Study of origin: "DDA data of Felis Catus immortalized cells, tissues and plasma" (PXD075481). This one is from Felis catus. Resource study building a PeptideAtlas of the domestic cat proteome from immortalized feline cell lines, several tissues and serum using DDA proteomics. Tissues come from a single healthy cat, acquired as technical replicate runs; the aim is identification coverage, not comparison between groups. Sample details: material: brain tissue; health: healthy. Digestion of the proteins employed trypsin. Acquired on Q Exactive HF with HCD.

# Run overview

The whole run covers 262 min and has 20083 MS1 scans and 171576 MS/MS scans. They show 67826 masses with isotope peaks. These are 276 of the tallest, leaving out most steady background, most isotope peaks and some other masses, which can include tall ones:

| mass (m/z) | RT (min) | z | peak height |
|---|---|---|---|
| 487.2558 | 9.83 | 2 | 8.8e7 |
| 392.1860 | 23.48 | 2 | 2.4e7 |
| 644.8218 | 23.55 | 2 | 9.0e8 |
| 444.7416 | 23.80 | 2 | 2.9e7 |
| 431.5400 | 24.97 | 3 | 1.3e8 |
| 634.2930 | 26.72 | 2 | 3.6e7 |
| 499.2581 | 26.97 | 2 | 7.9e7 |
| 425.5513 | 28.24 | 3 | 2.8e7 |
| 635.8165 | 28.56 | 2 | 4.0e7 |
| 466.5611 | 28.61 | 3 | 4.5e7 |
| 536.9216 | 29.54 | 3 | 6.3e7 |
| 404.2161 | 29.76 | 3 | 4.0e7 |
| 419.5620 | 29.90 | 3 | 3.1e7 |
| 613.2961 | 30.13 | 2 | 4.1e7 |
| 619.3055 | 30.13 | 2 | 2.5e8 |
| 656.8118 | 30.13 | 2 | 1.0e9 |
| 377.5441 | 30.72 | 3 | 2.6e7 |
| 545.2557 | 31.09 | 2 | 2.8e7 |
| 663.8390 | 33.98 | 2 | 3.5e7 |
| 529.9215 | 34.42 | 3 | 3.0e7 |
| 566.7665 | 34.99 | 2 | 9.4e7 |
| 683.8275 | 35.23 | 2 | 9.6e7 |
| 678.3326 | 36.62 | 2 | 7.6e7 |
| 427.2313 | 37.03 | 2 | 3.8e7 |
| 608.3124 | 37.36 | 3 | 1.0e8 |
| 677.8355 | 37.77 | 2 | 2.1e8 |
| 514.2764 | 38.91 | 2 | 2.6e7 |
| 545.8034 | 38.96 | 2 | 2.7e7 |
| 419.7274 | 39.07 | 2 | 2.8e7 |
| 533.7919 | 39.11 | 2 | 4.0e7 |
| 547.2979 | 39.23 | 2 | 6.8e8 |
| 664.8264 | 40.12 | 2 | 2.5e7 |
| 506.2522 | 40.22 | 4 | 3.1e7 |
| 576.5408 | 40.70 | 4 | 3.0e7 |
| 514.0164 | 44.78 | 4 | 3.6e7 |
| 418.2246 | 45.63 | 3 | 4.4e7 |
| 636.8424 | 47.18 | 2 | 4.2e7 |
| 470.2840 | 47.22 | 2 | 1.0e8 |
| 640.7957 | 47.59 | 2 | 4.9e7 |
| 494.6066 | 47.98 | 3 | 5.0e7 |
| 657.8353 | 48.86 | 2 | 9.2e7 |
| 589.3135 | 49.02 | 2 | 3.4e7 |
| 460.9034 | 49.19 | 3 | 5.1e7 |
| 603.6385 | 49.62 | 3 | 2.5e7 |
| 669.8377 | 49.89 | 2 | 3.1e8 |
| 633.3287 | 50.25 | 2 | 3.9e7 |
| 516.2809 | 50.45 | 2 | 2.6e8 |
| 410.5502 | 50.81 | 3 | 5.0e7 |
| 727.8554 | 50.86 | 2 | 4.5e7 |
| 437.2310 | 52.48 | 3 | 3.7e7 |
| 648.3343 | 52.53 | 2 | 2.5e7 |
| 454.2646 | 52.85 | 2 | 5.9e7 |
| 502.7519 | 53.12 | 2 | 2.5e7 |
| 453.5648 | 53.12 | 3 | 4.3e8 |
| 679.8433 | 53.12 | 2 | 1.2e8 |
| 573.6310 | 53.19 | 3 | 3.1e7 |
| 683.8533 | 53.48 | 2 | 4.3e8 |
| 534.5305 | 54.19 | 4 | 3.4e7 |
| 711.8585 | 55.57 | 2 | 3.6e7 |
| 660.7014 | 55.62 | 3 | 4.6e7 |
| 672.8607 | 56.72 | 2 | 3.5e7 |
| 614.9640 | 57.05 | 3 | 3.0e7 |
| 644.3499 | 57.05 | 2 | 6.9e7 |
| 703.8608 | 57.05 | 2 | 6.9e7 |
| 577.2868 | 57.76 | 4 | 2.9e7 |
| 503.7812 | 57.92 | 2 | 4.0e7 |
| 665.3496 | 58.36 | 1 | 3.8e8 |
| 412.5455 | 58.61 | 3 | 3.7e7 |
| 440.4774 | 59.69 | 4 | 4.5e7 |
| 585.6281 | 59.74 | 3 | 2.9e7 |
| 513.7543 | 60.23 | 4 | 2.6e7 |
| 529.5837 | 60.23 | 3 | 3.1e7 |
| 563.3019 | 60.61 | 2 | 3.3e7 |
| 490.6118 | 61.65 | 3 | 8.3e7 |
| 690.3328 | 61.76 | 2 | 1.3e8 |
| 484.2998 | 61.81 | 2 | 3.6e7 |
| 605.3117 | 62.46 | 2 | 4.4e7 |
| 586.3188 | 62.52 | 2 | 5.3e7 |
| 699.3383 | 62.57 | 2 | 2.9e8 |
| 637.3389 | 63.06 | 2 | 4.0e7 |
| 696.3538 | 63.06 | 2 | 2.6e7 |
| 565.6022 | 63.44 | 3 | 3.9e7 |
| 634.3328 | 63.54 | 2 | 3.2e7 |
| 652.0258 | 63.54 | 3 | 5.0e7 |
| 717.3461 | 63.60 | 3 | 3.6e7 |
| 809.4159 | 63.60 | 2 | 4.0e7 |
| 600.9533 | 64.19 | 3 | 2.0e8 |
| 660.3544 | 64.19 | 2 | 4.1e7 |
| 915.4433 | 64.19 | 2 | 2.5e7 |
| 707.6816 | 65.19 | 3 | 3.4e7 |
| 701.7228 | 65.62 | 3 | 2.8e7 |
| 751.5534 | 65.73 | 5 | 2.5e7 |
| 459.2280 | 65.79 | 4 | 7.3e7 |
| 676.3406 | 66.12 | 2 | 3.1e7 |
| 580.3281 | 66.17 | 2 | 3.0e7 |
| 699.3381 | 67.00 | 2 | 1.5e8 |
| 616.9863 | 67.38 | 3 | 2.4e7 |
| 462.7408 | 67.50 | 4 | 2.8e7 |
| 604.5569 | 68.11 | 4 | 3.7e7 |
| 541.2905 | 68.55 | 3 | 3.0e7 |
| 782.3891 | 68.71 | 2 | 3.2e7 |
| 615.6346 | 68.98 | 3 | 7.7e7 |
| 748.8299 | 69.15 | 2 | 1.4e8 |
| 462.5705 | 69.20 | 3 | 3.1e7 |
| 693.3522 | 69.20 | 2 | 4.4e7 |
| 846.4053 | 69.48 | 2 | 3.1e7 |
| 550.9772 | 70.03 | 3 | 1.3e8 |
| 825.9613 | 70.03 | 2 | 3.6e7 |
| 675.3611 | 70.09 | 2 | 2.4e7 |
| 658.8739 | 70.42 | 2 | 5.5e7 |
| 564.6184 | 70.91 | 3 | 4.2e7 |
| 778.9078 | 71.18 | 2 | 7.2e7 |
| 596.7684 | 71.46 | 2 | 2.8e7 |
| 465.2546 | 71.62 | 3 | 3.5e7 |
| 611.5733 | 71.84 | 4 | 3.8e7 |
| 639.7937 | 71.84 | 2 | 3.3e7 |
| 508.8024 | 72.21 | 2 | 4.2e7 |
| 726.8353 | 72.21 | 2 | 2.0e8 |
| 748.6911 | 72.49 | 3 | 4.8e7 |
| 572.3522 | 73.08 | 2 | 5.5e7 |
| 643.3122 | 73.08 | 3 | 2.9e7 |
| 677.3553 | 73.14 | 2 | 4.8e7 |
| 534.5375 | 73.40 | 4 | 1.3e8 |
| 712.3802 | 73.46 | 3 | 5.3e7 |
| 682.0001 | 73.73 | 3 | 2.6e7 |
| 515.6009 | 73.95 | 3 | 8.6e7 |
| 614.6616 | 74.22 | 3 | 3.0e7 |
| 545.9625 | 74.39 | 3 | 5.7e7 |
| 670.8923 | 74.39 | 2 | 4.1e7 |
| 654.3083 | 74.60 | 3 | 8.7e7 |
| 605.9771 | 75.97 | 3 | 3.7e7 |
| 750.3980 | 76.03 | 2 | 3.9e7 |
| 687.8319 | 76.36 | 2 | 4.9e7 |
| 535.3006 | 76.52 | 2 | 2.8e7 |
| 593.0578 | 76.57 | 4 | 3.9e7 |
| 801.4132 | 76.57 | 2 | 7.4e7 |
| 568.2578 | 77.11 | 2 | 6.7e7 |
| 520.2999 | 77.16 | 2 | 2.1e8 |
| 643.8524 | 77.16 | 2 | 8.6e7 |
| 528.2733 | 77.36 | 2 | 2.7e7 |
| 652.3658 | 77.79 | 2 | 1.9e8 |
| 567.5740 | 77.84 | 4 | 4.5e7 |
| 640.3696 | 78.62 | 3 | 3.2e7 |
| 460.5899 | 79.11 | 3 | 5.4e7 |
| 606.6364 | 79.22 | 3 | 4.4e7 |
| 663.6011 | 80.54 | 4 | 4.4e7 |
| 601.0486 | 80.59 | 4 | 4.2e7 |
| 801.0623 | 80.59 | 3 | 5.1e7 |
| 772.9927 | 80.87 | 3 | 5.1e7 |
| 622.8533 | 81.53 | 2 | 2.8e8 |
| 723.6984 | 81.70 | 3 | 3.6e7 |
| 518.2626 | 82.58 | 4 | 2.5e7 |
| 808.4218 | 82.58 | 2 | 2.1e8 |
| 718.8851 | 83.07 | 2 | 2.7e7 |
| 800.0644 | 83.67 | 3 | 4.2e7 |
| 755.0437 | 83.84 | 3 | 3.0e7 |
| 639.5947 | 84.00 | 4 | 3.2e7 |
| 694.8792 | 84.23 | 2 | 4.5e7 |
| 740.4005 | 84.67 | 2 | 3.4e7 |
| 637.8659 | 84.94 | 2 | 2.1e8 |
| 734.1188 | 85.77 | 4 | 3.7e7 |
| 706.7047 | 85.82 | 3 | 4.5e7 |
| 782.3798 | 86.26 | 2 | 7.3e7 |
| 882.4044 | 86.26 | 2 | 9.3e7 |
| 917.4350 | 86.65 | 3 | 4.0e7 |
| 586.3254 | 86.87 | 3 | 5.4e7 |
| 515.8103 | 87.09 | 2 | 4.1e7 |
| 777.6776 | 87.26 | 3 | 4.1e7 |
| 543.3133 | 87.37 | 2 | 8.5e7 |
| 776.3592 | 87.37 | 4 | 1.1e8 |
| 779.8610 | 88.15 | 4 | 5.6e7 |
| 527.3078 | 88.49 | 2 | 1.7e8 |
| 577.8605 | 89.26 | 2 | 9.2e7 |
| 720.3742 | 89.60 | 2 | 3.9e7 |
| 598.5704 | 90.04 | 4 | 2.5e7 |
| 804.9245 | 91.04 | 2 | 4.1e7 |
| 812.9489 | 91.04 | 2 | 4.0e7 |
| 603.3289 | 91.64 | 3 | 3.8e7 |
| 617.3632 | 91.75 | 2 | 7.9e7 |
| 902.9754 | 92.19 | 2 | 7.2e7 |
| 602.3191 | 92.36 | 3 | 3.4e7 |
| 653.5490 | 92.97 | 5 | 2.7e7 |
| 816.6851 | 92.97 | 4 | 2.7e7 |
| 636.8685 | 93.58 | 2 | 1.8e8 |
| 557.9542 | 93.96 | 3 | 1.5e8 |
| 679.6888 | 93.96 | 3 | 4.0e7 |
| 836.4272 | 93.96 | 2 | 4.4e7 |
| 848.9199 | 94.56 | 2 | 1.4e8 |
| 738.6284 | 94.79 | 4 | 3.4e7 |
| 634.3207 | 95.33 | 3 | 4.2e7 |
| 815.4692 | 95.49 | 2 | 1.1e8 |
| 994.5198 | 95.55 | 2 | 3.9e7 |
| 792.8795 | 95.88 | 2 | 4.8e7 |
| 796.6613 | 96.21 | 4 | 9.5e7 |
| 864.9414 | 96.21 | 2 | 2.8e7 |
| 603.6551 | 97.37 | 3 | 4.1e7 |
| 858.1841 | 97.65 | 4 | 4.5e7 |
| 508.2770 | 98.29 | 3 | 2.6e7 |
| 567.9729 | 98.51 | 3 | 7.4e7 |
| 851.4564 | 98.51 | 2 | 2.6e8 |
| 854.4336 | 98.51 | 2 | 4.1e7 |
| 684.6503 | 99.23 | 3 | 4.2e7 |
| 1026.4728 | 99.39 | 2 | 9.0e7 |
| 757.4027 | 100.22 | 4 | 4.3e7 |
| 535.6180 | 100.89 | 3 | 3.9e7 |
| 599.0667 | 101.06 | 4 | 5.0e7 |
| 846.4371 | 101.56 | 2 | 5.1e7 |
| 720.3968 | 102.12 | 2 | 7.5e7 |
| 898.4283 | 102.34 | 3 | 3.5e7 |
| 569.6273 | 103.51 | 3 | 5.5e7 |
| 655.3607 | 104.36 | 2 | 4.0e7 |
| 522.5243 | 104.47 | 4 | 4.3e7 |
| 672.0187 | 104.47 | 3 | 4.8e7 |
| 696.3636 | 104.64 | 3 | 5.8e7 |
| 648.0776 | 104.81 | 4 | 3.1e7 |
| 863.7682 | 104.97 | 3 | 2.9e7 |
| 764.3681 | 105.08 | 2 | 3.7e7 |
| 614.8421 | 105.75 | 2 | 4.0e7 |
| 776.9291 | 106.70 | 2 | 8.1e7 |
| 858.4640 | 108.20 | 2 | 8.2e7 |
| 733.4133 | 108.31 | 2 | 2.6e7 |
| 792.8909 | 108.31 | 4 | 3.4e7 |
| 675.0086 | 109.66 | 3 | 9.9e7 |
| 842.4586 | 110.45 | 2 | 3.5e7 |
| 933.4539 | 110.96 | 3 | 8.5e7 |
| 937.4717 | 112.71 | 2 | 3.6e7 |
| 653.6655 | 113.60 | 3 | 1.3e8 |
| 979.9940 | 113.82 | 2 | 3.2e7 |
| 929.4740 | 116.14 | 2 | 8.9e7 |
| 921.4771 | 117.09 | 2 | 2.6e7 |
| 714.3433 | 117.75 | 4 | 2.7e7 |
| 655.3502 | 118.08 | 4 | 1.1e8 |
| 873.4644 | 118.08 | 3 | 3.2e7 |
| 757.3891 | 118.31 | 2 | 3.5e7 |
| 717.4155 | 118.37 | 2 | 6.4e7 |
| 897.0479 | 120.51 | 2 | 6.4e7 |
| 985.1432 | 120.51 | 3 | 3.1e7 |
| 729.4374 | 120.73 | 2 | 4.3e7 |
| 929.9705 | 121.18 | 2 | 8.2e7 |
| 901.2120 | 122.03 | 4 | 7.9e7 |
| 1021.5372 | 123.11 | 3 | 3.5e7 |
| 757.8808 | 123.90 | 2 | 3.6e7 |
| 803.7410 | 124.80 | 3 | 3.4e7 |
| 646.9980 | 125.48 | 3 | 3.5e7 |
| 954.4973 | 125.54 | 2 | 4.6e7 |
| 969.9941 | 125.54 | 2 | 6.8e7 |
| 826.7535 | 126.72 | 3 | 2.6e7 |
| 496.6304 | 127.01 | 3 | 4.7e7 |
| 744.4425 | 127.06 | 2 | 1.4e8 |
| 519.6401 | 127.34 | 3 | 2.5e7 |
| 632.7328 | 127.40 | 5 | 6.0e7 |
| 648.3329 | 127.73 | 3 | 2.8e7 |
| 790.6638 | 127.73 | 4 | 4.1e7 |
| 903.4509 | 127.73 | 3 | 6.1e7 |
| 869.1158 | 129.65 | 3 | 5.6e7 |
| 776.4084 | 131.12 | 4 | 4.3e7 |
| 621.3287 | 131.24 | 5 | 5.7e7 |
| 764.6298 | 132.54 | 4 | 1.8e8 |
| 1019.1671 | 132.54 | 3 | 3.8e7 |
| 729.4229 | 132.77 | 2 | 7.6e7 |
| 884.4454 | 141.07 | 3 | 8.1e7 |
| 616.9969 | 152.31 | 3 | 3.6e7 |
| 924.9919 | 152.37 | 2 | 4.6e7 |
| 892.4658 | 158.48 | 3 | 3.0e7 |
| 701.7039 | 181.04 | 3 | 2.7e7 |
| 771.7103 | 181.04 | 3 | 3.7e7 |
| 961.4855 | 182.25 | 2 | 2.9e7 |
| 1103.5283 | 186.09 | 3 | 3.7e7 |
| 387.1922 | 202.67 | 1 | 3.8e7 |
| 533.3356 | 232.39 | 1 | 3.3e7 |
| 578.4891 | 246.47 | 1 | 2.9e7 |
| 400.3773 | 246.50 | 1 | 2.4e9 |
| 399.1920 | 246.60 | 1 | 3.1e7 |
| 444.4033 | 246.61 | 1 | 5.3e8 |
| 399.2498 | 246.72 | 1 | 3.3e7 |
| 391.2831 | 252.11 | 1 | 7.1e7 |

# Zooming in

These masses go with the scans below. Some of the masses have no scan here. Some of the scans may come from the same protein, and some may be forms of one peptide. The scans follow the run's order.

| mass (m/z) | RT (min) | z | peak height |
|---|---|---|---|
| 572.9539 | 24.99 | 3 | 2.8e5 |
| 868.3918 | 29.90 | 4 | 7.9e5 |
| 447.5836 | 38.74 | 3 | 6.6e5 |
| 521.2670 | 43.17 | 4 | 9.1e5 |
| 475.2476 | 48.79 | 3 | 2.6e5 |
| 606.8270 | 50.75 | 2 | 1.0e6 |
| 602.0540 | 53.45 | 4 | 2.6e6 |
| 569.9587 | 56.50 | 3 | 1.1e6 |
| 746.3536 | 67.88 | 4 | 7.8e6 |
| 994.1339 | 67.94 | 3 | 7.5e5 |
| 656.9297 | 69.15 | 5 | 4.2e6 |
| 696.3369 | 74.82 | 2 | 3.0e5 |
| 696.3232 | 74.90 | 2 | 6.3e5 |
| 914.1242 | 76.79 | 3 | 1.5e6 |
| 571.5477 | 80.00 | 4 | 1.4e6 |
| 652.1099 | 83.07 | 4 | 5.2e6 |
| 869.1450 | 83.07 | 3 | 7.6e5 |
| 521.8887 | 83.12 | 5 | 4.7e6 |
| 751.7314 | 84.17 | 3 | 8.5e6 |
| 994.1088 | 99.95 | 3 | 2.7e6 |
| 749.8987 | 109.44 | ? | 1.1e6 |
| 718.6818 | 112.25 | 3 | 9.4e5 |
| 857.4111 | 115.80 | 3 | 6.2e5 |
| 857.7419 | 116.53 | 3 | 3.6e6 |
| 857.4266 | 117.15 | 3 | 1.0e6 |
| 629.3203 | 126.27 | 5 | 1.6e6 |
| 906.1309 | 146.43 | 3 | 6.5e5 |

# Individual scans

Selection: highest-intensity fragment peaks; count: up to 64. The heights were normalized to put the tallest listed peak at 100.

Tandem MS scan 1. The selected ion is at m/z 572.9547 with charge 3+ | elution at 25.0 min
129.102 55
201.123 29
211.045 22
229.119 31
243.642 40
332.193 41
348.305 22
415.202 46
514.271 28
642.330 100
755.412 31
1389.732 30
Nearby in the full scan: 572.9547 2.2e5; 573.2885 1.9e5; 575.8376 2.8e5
Sequence: SRGNVQLEASEDVGQK
Probability: 90%
From: Kinase (ITPKA, A0ABI7XZU6)
Matched peaks:
ion	m/z
y3	332.19
b4	415.20
b5	514.27
b6	642.33
b7	755.41
y1-H2O	129.10

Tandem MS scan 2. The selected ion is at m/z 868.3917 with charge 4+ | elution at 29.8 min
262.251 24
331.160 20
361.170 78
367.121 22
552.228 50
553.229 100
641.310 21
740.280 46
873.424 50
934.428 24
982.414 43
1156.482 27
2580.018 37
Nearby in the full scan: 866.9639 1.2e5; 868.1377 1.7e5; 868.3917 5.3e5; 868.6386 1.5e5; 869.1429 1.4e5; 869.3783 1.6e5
Sequence: AHGESEEEIETQTPGETQKQEEEPAKSEPTGS isolated at M+1
Probability: 55%
From: A kinase-anchoring proteins AKAP-5 and AKAP-12 calmodulin (CaM)-binding domain-containing protein (AKAP12, A0ABI7Y1Y1), if the peptide is right
Matched peaks:
ion	m/z
y4	361.17
y9	873.42
b7	740.28
b9	982.41
int(TQT)	331.16

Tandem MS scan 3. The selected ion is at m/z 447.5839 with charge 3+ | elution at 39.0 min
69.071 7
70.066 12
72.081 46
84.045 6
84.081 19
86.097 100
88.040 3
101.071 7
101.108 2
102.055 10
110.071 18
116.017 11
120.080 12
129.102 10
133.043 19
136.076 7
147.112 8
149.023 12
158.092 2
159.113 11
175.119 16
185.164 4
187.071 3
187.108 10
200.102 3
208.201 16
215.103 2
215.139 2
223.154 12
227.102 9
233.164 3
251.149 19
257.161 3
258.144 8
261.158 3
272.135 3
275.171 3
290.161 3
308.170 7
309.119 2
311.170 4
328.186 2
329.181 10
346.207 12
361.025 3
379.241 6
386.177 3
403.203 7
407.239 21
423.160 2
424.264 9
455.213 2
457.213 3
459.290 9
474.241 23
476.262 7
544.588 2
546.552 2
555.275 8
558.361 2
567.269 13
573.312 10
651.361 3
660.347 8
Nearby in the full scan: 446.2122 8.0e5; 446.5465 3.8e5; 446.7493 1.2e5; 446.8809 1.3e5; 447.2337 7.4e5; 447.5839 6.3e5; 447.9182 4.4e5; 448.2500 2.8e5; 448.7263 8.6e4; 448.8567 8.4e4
Sequence: KAEPELDVIAQK
Probability: 99%
From: Microtubule-associated protein (MAP2, A0ABI7YUH5)
Matched peaks:
ion	m/z
y1	147.11
y2	275.17
y3	346.21
y4	459.29
y5	558.36
b3	329.18
b5	555.28
y1-H2O	129.10
y2-H2O	257.16
y2-NH3	258.14
b3-H2O	311.17
a1	101.11
int(LDV)	328.19
int(PELD)	455.21
imm P	70.07
imm V	72.08
imm E-H2O	84.05
imm K-NH3	84.08
imm L/I	86.10
imm D	88.04
imm Q	101.07
imm E	102.06
Probably co-isolated: HLGVC[Carbamidomethyl]ISVANNR, 3+, precursor 447.23. Ions: y1 175.12, b2 251.15, b3 308.17, y3 403.20, b4 407.24, y4 474.24, b5 567.27, y5 573.31

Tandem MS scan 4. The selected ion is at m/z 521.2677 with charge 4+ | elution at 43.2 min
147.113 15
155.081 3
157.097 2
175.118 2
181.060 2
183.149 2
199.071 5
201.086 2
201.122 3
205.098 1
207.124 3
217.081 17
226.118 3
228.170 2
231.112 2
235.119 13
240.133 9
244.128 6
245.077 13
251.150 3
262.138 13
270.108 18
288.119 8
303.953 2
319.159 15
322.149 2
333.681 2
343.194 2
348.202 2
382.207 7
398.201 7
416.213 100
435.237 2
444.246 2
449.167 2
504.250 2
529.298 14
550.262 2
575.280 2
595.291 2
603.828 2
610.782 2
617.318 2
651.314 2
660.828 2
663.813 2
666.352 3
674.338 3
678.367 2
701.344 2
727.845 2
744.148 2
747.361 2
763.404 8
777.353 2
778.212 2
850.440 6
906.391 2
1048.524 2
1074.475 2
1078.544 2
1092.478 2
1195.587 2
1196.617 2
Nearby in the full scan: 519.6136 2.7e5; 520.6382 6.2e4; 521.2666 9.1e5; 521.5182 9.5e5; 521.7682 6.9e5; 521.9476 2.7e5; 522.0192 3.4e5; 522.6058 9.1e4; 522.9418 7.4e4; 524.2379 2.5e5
Sequence: VKDEFGAEKEVSPHIPGDK
Probability: 99%
From: Microtubule-associated protein (MAP2, A0ABI7YUH5)
Matched peaks:
ion	m/z
y1	147.11
y2	262.14
y3	319.16
y4	416.21
y5	529.30
y6	666.35
y6^2+	333.68
y7	763.40
y7^2+	382.21
y8	850.44
y10	1078.54
y11^2+	603.83
b2	228.17
b3	343.19
b7	747.36
y2-H2O	244.13
y4-H2O	398.20
b12-H2O^2+	651.31
int(PG)	155.08
int(AE)	201.09
int(FG)	205.10
int(PH-CO)	207.12
int(DE-CO)	217.08
int(PH)	235.12
int(DE)	245.08
int(HI)	251.15
int(PGD)	270.11
int(SPH)	322.15
int(PHI)	348.20
int(SPHI)	435.24
int(KEVS)	444.25
int(DEFG)	449.17

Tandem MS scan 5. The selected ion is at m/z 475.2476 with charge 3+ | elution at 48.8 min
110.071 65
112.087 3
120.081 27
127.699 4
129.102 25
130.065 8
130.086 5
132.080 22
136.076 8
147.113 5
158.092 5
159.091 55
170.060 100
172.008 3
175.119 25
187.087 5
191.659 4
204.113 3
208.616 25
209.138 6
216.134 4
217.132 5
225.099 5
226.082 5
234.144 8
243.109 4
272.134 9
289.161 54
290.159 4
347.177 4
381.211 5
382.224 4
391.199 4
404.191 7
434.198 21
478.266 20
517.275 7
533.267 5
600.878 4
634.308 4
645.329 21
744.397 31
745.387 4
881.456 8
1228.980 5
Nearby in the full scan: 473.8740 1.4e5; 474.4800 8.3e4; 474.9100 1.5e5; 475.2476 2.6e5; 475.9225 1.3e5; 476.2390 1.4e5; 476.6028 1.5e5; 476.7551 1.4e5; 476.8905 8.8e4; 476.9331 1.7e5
Sequence: WQNIHVQIDNR isolated at M+1
Probability: 99%
From: Dystonin (DST, A0ABI7WZP0)
Matched peaks:
ion	m/z
y1	175.12
y2	289.16
y3	404.19
y4	517.28
y5	645.33
y6	744.40
y7	881.46
y1-NH3	158.09
y2-NH3	272.13
int(QN)	243.11
imm H	110.07
imm R-NH3	112.09
imm W	159.09

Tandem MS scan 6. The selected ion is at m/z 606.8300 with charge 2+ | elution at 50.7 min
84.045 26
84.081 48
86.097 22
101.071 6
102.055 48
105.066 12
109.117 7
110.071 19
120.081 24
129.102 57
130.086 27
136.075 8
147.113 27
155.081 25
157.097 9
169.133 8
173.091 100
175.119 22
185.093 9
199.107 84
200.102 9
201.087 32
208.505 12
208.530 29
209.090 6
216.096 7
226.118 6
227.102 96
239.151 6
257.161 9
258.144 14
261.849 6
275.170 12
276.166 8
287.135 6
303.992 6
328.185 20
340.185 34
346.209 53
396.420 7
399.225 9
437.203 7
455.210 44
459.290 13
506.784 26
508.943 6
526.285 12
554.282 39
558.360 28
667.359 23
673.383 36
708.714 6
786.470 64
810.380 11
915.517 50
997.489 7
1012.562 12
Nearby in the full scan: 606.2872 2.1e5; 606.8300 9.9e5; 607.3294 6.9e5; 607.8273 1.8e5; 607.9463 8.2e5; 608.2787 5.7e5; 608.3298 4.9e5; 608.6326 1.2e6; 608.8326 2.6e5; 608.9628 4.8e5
Against scan 3, the neutral mass is about 128.08 Da lighter. Shared peaks include scan 3's y1, y2, y3, y4 and y5.
Sequence: AEPELDVIAQK
Probability: 99%
From: Microtubule-associated protein (MAP2, A0ABI7YUH5)
Matched peaks:
ion	m/z
y1	147.11
y2	275.17
y3	346.21
y4	459.29
y5	558.36
y6	673.38
y7	786.47
y8	915.52
y9	1012.56
y9^2+	506.78
b2	201.09
y1-H2O	129.10
y1-NH3	130.09
y2-H2O	257.16
y2-NH3	258.14
a2	173.09
int(LDV)	328.19
int(PEL)	340.19
int(DVIA)	399.23
int(PELD)	455.21
int(PELDV)	554.28
imm E-H2O	84.05
imm K-NH3	84.08
imm L/I	86.10
imm Q	101.07
imm E	102.06

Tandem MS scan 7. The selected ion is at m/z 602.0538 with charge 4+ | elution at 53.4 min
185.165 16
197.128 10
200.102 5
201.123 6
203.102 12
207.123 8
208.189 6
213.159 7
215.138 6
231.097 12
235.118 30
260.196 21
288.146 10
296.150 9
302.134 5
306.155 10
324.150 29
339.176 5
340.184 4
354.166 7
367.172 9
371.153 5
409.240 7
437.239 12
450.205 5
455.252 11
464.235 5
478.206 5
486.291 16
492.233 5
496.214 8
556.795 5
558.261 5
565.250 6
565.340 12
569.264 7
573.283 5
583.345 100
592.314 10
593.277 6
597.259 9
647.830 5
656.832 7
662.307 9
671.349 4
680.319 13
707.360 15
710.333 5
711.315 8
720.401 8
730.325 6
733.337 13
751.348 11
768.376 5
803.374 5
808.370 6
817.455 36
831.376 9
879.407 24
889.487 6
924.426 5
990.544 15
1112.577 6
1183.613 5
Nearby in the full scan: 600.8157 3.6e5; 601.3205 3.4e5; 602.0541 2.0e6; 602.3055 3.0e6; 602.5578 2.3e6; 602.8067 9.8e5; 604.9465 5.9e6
Sequence: APHWTSAQLTEASAHPHPPEIK
Probability: 99%
From: Microtubule-associated protein (MAP2, A0ABI7YUH5)
Matched peaks:
ion	m/z
y2	260.20
y4	486.29
y5	583.35
y6	720.40
y7	817.46
y10	1112.58
y10^2+	556.80
y11	1183.61
y11^2+	592.31
y12^2+	656.83
y13^2+	707.36
b3	306.16
b4	492.23
b5	593.28
b6	680.32
b7	751.35
b8	879.41
y5-H2O	565.34
y12-H2O^2+	647.83
b3-H2O	288.15
b6-H2O	662.31
b7-H2O	733.34
b7-H2O^2+	367.17
a4	464.24
int(LT-H2O)	197.13
int(AQ)	200.10
int(TE-CO)	203.10
int(PH-CO)	207.12
int(LT)	215.14
int(TE)	231.10
int(PH)	235.12
int(TEA)	302.13
int(PEI)	340.18
int(PPEI)	437.24
int(PHPPEI)	671.35

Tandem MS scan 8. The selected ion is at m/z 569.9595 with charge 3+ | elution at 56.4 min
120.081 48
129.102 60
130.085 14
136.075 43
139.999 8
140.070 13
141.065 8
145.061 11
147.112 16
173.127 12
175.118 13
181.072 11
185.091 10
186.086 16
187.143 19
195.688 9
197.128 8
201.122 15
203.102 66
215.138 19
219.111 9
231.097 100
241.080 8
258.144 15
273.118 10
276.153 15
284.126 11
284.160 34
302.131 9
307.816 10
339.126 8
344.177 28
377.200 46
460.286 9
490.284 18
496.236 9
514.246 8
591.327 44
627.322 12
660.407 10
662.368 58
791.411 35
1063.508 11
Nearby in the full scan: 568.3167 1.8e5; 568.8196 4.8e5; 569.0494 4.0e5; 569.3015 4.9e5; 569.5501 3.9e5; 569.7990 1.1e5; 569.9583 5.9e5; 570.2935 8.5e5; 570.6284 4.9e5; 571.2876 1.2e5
Sequence: TEISTLSGQEATLTEK
Probability: 99%
From: Microtubule-associated protein (MAP2, A0ABI7YUH5)
Matched peaks:
ion	m/z
y1	147.11
y2	276.15
y3	377.20
y4	490.28
y5	591.33
y6	662.37
y7	791.41
y10	1063.51
b2	231.10
b3	344.18
y1-H2O	129.10
y1-NH3	130.09
y2-H2O	258.14
b5-H2O	514.25
b6-H2O	627.32
a2	203.10
int(SG)	145.06
int(IS-CO)	173.13
int(GQ)	186.09
int(TL-CO)	187.14
int(TL-H2O)	197.13
int(IS)	201.12
int(TL)	215.14
int(SGQ)	273.12
int(EAT)	302.13

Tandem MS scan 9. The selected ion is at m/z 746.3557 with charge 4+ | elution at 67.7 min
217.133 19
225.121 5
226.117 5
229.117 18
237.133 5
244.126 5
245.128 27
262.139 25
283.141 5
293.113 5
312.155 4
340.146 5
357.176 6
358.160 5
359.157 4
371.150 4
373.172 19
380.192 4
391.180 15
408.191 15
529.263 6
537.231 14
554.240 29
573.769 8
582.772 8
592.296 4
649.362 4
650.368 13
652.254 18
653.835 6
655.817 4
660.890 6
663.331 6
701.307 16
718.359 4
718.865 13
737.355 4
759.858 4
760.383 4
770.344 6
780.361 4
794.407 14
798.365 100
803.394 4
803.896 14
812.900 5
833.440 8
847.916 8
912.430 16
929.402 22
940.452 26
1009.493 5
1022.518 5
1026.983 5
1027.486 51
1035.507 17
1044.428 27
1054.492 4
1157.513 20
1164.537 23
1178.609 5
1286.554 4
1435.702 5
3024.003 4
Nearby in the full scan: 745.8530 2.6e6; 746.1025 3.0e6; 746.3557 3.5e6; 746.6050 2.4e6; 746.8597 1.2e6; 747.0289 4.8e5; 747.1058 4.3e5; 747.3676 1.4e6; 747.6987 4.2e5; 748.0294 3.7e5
Sequence: VADKDHKVEGVGAETSAELDMPFYEDK isolated at M+2
Probability: 99%
From: Microtubule-associated protein (MAP2, A0ABI7YUH5)
Matched peaks:
ion	m/z
y2	262.14
y3	391.18
y4	554.24
y5	701.31
y6	798.37
y7	929.40
y8	1044.43
y9	1157.51
y10	1286.55
b5	529.26
b7	794.41
b9	1022.52
b11	1178.61
b13^2+	653.84
b14	1435.70
b14^2+	718.36
b17^2+	847.92
b18^2+	912.43
y2-H2O	244.13
y3-H2O	373.17
y6-H2O	780.36
b16-H2O^2+	803.39
b16-NH3^2+	803.90
int(PF-CO)	217.13
int(VE)	229.12
int(PF)	245.13
int(YE)	293.11
int(ELD-H2O)	340.15
int(VGAE)	357.18
int(ELD)	358.16
int(PFY)	408.19
int(PFYE)	537.23
int(PFYED)	652.25
b14^2+ M+1	718.87

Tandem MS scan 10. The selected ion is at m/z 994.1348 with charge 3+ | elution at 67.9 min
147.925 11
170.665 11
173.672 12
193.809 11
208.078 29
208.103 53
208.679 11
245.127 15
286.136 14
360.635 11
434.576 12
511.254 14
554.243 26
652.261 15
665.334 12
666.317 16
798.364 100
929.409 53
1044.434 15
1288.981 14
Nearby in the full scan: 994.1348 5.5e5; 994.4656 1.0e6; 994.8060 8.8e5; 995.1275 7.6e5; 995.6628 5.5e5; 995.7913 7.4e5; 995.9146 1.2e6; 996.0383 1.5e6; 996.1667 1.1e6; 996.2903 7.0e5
Sequence: VADKDHKVEGVGAETSAELDMPFYEDK
Probability: 60%
From: Microtubule-associated protein (MAP2, A0ABI7YUH5), if the peptide is right
Matched peaks:
ion	m/z
y4	554.24
y6	798.36
y7	929.41
y8	1044.43
b3	286.14
b6	666.32
b5-H2O	511.25
int(PF)	245.13
int(PFYED)	652.26

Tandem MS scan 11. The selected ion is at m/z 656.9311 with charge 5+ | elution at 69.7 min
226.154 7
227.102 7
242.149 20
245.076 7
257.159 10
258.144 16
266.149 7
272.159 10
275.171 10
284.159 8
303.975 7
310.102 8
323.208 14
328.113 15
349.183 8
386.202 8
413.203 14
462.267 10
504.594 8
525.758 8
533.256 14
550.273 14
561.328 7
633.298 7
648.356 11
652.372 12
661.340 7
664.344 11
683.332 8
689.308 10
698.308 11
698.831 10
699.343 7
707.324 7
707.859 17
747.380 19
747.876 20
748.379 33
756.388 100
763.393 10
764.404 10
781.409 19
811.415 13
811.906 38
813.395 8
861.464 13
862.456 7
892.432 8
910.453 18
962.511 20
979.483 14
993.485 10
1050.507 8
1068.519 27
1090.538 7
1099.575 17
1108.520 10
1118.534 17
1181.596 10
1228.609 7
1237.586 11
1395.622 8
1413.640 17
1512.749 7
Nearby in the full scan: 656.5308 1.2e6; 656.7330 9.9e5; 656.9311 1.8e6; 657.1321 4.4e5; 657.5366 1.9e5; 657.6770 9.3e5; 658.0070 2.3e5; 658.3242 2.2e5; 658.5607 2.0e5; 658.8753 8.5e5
Sequence: ESEPPKLTDEETGIIQPSVEHTLSKEEQK isolated at M+2
Probability: 85%
From: Microtubule-associated protein (MAP2, A0ABI7YUH5)
Matched peaks:
ion	m/z
y2	275.17
y4	533.26
y5	661.34
y6	748.38
y7	861.46
y8	962.51
y9	1099.58
y10	1228.61
y11^2+	664.34
y12^2+	707.86
y13^2+	756.39
y13^3+	504.59
b7	781.41
b13	1413.64
b13^2+	707.32
b20^2+	1090.54
y2-H2O	257.16
y2-NH3	258.14
y3-H2O	386.20
y12-NH3^2+	699.34
y13-H2O^2+	747.38
y13-NH3^2+	747.88
b3-H2O	328.11
b7-H2O	763.39
b9-H2O	979.48
b10-H2O	1108.52
b13-H2O	1395.62
b13-H2O^2+	698.31
int(PK)	226.15
int(EP)	227.10
int(IQ)	242.15
int(DE)	245.08
int(PSV-H2O)	266.15
int(TGI)	272.16
int(PSV)	284.16
int(PPK)	323.21
int(PSVE)	413.20

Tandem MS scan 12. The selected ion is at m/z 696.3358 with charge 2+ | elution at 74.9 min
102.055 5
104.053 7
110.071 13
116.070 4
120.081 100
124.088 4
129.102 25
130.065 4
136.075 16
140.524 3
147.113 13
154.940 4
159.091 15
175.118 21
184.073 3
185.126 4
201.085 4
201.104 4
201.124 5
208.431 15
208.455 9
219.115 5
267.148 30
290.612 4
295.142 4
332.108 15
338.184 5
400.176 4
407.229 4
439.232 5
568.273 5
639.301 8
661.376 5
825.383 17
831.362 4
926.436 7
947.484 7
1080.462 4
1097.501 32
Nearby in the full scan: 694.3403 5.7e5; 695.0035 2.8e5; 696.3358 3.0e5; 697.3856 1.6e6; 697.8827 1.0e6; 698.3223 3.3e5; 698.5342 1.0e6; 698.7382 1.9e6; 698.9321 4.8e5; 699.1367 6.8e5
Sequence: FFGNTWAETYR
Probability: 90%
From: NADP-dependent oxidoreductase domain-containing protein (A0ABI7ZPU9)
Matched peaks:
ion	m/z
y1	175.12
y2	338.18
y3	439.23
y4	568.27
y5	639.30
y6	825.38
y7	926.44
y9	1097.50
b2	295.14
y9-NH3	1080.46
a2	267.15
int(AE)	201.09
imm E	102.06
imm F	120.08
imm Y	136.08
imm W	159.09

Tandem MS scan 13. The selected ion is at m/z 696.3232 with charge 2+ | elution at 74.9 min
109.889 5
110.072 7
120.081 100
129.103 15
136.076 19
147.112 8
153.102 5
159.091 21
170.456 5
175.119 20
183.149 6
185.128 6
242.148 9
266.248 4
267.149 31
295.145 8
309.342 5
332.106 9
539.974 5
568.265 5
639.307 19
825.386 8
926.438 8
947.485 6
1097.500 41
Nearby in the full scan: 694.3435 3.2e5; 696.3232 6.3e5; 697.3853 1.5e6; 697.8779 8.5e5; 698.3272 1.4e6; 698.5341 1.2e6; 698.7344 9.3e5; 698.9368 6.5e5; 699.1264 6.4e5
Same precursor as scan 12 and at about the same time. The peaks in common include that scan's b2, y1, y4, y5, y6, y7 and y9.
Sequence: FFGNTWAETYR
Probability: 99%
From: NADP-dependent oxidoreductase domain-containing protein (A0ABI7ZPU9)
Matched peaks:
ion	m/z
y1	175.12
y4	568.27
y5	639.31
y6	825.39
y7	926.44
y9	1097.50
b2	295.15
a2	267.15
imm F	120.08
imm Y	136.08
imm W	159.09

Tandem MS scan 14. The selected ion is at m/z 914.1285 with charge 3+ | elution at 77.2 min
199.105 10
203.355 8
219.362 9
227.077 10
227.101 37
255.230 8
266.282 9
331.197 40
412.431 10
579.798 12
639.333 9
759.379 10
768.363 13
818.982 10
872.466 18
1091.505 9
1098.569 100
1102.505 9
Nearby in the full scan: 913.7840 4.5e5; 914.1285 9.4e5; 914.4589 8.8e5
Sequence: DTSPPAAEKAETGLSSVPEIAEVEPSK isolated at M+1
Probability: 60%
From: Microtubule-associated protein (MAP2, A0ABI7YUH5), if the peptide is right
Matched peaks:
ion	m/z
y3	331.20
y7	759.38
y8	872.47
y10	1098.57
int(PE)	227.10
int(PEIAEV)	639.33

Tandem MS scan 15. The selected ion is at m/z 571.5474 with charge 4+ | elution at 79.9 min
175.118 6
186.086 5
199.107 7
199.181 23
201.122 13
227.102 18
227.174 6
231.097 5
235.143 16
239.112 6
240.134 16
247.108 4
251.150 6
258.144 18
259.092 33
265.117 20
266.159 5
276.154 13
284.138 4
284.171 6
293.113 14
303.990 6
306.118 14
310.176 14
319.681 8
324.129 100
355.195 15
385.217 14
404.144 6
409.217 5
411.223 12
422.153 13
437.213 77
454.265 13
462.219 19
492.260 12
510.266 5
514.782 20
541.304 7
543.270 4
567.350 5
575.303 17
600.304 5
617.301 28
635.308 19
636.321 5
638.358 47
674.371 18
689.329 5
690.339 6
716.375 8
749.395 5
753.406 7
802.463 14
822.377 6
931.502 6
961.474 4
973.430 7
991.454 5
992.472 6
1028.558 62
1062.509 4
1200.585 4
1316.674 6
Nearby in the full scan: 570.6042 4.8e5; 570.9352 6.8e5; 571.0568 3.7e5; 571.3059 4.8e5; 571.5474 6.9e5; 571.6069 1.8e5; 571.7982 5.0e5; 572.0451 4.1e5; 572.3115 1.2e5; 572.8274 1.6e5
Sequence: DAHIPTVEEYVPEKVLGEEK isolated at M+1
Probability: 99%
From: Microtubule-associated protein (MAP2, A0ABI7YUH5)
Matched peaks:
ion	m/z
y2	276.15
y4	462.22
y5	575.30
y6	674.37
y7	802.46
y8	931.50
y9	1028.56
y9^2+	514.78
b3	324.13
b4	437.21
b6	635.31
b9	992.47
y2-H2O	258.14
b3-H2O	306.12
b6-H2O	617.30
b7-H2O	716.38
a4	409.22
int(PT)	199.11
int(TV)	201.12
int(PE)	227.10
int(EE-CO)	231.10
int(HI)	251.15
int(EE)	259.09
int(EY-CO)	265.12
int(EY)	293.11
int(PEK)	355.20
int(EEY-H2O)	404.14
int(EEY)	422.15
int(VPEK)	454.27
int(PEKVL)	567.35

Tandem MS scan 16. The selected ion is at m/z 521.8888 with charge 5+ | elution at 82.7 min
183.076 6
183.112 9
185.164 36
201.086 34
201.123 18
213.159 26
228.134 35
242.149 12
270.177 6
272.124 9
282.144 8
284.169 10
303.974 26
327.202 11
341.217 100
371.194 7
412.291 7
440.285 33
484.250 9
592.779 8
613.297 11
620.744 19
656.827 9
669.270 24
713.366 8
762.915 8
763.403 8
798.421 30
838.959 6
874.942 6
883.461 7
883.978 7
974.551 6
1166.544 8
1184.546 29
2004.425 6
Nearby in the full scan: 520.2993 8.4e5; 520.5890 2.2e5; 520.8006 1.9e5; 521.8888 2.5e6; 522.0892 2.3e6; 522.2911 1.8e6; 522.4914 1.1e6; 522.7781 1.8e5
Sequence: IVQVVTAEAVAVLKGEQEKEAEHK
Probability: 99%
From: Microtubule-associated protein (MAP2, A0ABI7YUH5)
Matched peaks:
ion	m/z
y2	284.17
y4	484.25
y5	613.30
y6^2+	371.19
y10	1184.55
y10^2+	592.78
y11^2+	656.83
y12^2+	713.37
y14^2+	798.42
y16^2+	883.46
b2	213.16
b3	341.22
b4	440.29
y10-H2O	1166.54
y15-H2O^2+	838.96
a2	185.16
a4	412.29
int(AE-H2O)	183.08
int(VT-H2O)	183.11
int(AE)	201.09
int(VT)	201.12
int(VQ)	228.13
int(AVA)	242.15
int(AEA)	272.12
int(VQV)	327.20

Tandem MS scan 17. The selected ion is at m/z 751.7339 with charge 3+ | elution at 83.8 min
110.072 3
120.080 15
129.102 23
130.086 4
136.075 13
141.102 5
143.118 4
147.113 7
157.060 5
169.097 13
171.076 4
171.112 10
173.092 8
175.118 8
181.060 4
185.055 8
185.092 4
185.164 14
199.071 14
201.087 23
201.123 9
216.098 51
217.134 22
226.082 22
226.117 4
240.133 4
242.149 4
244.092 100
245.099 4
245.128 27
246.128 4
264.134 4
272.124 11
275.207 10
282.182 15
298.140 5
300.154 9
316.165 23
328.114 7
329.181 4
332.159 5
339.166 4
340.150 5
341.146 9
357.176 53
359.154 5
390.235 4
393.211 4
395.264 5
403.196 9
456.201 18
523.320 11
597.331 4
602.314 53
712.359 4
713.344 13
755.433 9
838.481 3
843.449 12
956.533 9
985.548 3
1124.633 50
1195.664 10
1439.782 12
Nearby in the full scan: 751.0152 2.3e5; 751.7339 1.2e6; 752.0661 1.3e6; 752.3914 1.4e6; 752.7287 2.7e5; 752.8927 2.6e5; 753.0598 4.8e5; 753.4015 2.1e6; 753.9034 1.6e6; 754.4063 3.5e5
Sequence: NEIVAEASPFAPALLQPDDKK
Probability: 99%
From: Microtubule-associated protein (MAP2, A0ABI7YUH5)
Matched peaks:
ion	m/z
y1	147.11
y2	275.21
y3	390.24
y5	602.31
y7	843.45
y8	956.53
y10	1124.63
y11	1195.66
y13	1439.78
b2	244.09
b3	357.18
y1-H2O	129.10
y1-NH3	130.09
y6-H2O	712.36
y6-NH3	713.34
b2-H2O	226.08
b3-H2O	339.17
b3-NH3	340.15
a2	216.10
a3	329.18
int(AP-CO)	141.10
int(VA-CO)	143.12
int(AP)	169.10
int(VA)	171.11
int(AE-CO)	173.09
int(SP)	185.09
int(AE)	201.09
int(PF-CO)	217.13
int(QP)	226.12
int(APA)	240.13
int(LQ)	242.15
int(PF)	245.13
int(AEA)	272.12
int(PAL)	282.18
int(VAE)	300.15
int(PFA)	316.17
int(PDD)	328.11
int(SPF)	332.16
int(QPD)	341.15
int(DDK)	359.15
int(PALL)	395.26
int(ASPF)	403.20
int(PALLQ)	523.32
imm F	120.08

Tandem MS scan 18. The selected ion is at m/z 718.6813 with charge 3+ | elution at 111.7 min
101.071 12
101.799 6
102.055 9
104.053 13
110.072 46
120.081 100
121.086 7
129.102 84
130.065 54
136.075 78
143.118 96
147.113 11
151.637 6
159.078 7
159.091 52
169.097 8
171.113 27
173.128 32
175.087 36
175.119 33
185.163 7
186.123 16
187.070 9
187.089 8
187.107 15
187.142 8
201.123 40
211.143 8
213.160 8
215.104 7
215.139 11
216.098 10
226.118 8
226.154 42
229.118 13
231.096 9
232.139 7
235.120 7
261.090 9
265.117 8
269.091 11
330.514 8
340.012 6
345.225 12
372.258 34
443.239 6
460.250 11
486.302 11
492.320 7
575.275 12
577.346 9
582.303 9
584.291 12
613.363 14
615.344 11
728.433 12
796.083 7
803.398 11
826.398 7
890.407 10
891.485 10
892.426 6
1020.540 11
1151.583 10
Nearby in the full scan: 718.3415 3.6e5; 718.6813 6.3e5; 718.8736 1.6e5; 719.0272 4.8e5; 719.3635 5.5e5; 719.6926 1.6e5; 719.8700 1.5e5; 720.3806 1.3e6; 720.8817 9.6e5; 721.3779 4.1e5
Sequence: GITWGEETLM[Oxidation]EYLENPKK
Probability: 99%
From: Cytochrome c domain-containing protein (CYCS, M3X7H4)
Matched peaks:
ion	m/z
y1	147.11
y3	372.26
y4	486.30
y5	615.34
y6	728.43
y7	891.49
y8	1020.54
y9^2+	584.29
b2	171.11
y1-H2O	129.10
y9-H2O^2+	575.28
a2	143.12
imm E	102.06
imm M	104.05
imm Y	136.08
imm W	159.09

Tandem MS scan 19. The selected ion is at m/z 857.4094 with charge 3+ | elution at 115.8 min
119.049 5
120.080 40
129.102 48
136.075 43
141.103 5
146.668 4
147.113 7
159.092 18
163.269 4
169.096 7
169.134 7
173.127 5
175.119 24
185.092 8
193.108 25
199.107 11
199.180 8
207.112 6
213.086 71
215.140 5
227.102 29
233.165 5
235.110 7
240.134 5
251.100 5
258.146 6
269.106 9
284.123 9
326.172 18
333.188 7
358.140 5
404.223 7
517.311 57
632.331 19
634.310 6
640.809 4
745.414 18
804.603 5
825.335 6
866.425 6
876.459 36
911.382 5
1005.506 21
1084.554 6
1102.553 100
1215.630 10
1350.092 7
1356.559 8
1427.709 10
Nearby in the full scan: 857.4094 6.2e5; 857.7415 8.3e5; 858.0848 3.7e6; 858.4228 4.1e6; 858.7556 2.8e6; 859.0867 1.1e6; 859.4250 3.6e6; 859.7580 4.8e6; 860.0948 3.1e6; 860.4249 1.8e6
Sequence: DYYKNGTVMAPDLPEMLDLAGTR
Probability: 99%
From: Microtubule-associated protein (MAP2, A0ABI7YUH5)
Matched peaks:
ion	m/z
y1	175.12
y3	333.19
y4	404.22
y5	517.31
y6	632.33
y7	745.41
y8	876.46
y9	1005.51
y10	1102.55
y11	1215.63
y13	1427.71
y10-H2O	1084.55
b7-NH3	825.34
a2	251.10
int(AP-CO)	141.10
int(AP)	169.10
int(PD-CO)	185.09
int(PE-CO)	199.11
int(PD)	213.09
int(PE)	227.10
int(GTV-H2O)	240.13
int(GTV)	258.15
int(APD)	284.12
int(PDL)	326.17
int(PEM)	358.14
imm Y	136.08

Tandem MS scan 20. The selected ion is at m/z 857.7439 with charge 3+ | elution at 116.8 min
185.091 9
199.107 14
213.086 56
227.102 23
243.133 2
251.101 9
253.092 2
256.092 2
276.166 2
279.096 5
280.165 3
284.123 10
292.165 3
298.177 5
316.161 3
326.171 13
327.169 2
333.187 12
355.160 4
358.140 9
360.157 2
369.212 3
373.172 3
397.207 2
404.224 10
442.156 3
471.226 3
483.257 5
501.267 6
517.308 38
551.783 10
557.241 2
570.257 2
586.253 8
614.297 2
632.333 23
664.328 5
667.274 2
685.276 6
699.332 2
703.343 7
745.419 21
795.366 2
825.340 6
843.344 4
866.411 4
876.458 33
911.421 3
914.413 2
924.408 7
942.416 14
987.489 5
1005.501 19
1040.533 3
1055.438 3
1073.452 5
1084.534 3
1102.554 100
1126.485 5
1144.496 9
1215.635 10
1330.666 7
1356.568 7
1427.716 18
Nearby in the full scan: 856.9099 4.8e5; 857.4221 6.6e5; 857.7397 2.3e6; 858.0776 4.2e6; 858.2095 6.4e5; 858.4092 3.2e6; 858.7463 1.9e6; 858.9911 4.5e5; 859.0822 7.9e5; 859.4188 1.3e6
Relative to scan 19, this peptide measures about 1.00 Da heavier. The peaks in common include scan 19's y5, y6, y7, y8, y9, y10, y11 and y13.
Sequence: DYYKN[Deamidated]GTVMAPDLPEMLDLAGTR
Probability: 98%
From: Microtubule-associated protein (MAP2, A0ABI7YUH5)
Matched peaks:
ion	m/z
y2	276.17
y3	333.19
y4	404.22
y5	517.31
y6	632.33
y7	745.42
y8	876.46
y9	1005.50
y10	1102.55
y10^2+	551.78
y11	1215.64
y12	1330.67
y13	1427.72
b2	279.10
b3	442.16
b4	570.26
b5	685.28
b7	843.34
b8	942.42
b9	1073.45
b10	1144.50
b12	1356.57
y3-NH3	316.16
y9-H2O	987.49
y10-H2O	1084.53
b5-H2O	667.27
b7-H2O	825.34
b8-H2O	924.41
b9-H2O	1055.44
b10-H2O	1126.49
a2	251.10
int(PD-CO)	185.09
int(PE-CO)	199.11
int(PD)	213.09
int(PE)	227.10
int(APD)	284.12
int(YK)	292.17
int(PDL)	326.17
int(PEM)	358.14
int(MLD)	360.16
int(N[Deamidated]GTV)	373.17
int(APDL)	397.21
int(LPEM)	471.23
int(PEMLD)	586.25
int(PEMLDL)	699.33

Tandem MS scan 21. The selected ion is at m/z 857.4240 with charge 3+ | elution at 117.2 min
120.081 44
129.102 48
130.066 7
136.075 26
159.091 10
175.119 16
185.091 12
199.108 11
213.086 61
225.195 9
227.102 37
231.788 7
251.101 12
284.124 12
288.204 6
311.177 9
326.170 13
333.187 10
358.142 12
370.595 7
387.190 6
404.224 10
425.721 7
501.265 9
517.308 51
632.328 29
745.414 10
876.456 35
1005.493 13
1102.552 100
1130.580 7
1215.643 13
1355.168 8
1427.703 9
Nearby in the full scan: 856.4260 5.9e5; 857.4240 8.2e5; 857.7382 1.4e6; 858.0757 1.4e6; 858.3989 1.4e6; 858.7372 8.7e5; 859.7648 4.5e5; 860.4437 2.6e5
The same precursor as scan 19. The peaks in common include that scan's y5, y6, y7, y8, y9, y10, y11 and y13.
Sequence: DYYKNGTVMAPDLPEMLDLAGTR
Probability: 99%
From: Microtubule-associated protein (MAP2, A0ABI7YUH5)
Matched peaks:
ion	m/z
y1	175.12
y3	333.19
y4	404.22
y5	517.31
y6	632.33
y7	745.41
y8	876.46
y9	1005.49
y10	1102.55
y11	1215.64
y13	1427.70
a2	251.10
int(PD-CO)	185.09
int(PE-CO)	199.11
int(PD)	213.09
int(PE)	227.10
int(APD)	284.12
int(PDL)	326.17
int(PEM)	358.14
imm Y	136.08

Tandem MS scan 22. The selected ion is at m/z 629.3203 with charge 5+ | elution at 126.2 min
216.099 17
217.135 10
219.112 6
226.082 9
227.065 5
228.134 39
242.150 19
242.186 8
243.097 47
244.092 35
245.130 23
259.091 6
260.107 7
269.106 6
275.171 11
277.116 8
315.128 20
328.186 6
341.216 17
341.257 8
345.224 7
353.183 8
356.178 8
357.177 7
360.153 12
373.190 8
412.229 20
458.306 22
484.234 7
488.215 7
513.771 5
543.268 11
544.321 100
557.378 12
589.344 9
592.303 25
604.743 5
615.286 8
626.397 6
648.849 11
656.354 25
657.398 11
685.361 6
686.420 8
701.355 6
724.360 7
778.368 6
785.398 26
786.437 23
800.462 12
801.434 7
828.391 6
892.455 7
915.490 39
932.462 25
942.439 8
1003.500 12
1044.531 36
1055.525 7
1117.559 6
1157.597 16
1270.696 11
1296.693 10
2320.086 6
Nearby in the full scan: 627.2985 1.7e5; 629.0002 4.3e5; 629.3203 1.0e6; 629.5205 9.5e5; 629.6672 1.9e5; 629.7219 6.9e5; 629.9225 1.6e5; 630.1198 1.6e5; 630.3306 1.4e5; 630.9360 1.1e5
Sequence: IKVDEFVTHNLPFDQINEAFELMHAGK
Probability: 90%
From: S-(hydroxymethyl)glutathione dehydrogenase (ADH5, A0ABI7ZZ88)
Matched peaks:
ion	m/z
y3	275.17
y4	412.23
y5	543.27
y6	656.35
y7	785.40
y8	932.46
y9	1003.50
b2	242.19
b3	341.26
b10^2+	592.30
b11	1296.69
b11^2+	648.85
b15^2+	892.46
y11-NH3^2+	615.29
int(NEA)	315.13
int(DQI)	357.18
int(PFD)	360.15
int(PFDQ)	488.22

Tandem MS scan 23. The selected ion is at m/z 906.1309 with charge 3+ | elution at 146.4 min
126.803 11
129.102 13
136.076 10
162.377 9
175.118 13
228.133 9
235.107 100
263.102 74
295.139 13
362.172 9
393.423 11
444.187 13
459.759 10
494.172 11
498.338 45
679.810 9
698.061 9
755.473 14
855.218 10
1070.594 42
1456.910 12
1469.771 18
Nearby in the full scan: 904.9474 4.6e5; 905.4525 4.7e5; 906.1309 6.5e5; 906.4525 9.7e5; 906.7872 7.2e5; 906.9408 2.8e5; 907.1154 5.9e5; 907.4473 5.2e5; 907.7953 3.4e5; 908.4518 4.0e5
Sequence: DFVEAPSQMLENWVWEKEPLLR
Probability: 90%
From: Thimet oligopeptidase (THOP1, A0ABI7YAK7)
Matched peaks:
ion	m/z
y1	175.12
y4	498.34
y6	755.47
y8	1070.59
y11	1469.77
b2	263.10
b3	362.17
a2	235.11
int(PSQM)	444.19

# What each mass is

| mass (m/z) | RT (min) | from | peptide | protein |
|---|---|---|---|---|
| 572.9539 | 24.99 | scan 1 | SRGNVQLEASEDVGQK | ITPKA |
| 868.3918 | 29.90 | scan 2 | AHGESEEEIETQTPGETQKQEEEPAKSEPTGS isolated at M+1 (uncertain) | AKAP12, if the peptide is right |
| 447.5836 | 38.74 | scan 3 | KAEPELDVIAQK | MAP2 |
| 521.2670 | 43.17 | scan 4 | VKDEFGAEKEVSPHIPGDK | MAP2 |
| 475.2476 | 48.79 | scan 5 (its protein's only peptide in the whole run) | WQNIHVQIDNR isolated at M+1 | DST (rests on one peptide) |
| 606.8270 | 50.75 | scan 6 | AEPELDVIAQK | MAP2 |
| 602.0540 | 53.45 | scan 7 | APHWTSAQLTEASAHPHPPEIK | MAP2 |
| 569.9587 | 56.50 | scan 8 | TEISTLSGQEATLTEK | MAP2 |
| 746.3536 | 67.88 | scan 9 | VADKDHKVEGVGAETSAELDMPFYEDK isolated at M+2 | MAP2 |
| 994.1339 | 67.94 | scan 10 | VADKDHKVEGVGAETSAELDMPFYEDK (uncertain) | MAP2, if the peptide is right |
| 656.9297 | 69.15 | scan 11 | ESEPPKLTDEETGIIQPSVEHTLSKEEQK isolated at M+2 | MAP2 |
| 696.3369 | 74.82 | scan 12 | FFGNTWAETYR | NADP-dependent oxidoreductase domain-containing protein (A0ABI7ZPU9) |
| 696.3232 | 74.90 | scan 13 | FFGNTWAETYR | NADP-dependent oxidoreductase domain-containing protein (A0ABI7ZPU9) |
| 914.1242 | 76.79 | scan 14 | DTSPPAAEKAETGLSSVPEIAEVEPSK isolated at M+1 (uncertain) | MAP2, if the peptide is right |
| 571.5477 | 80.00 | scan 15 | DAHIPTVEEYVPEKVLGEEK isolated at M+1 | MAP2 |
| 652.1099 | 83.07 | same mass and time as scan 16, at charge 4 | IVQVVTAEAVAVLKGEQEKEAEHK | MAP2 |
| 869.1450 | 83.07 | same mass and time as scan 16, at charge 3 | IVQVVTAEAVAVLKGEQEKEAEHK | MAP2 |
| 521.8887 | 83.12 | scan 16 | IVQVVTAEAVAVLKGEQEKEAEHK | MAP2 |
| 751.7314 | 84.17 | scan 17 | NEIVAEASPFAPALLQPDDKK | MAP2 |
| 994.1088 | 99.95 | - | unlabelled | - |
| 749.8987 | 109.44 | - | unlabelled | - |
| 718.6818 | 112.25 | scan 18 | GITWGEETLM[Oxidation]EYLENPKK | CYCS |
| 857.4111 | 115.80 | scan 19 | DYYKNGTVMAPDLPEMLDLAGTR | MAP2 |
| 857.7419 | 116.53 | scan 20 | DYYKN[Deamidated]GTVMAPDLPEMLDLAGTR | MAP2 |
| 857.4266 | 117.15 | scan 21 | DYYKNGTVMAPDLPEMLDLAGTR | MAP2 |
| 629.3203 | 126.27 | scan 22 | IKVDEFVTHNLPFDQINEAFELMHAGK | ADH5 |
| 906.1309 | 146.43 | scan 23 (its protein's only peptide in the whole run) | DFVEAPSQMLENWVWEKEPLLR | THOP1 (rests on one peptide) |

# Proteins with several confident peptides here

- Scans 3, 4, 6, 7, 8, 9, 11, 15, 16, 17, 19, 20 and 21: 11 peptides of Microtubule-associated protein (MAP2, A0ABI7YUH5). These scans cover residues 11-32, 94-117, 494-514, 556-575, 586-601, 622-650, 706-732, 961-983, 1092-1110 and 1203-1214 of its 2001 residues. Scans 10 and 14 may belong here too.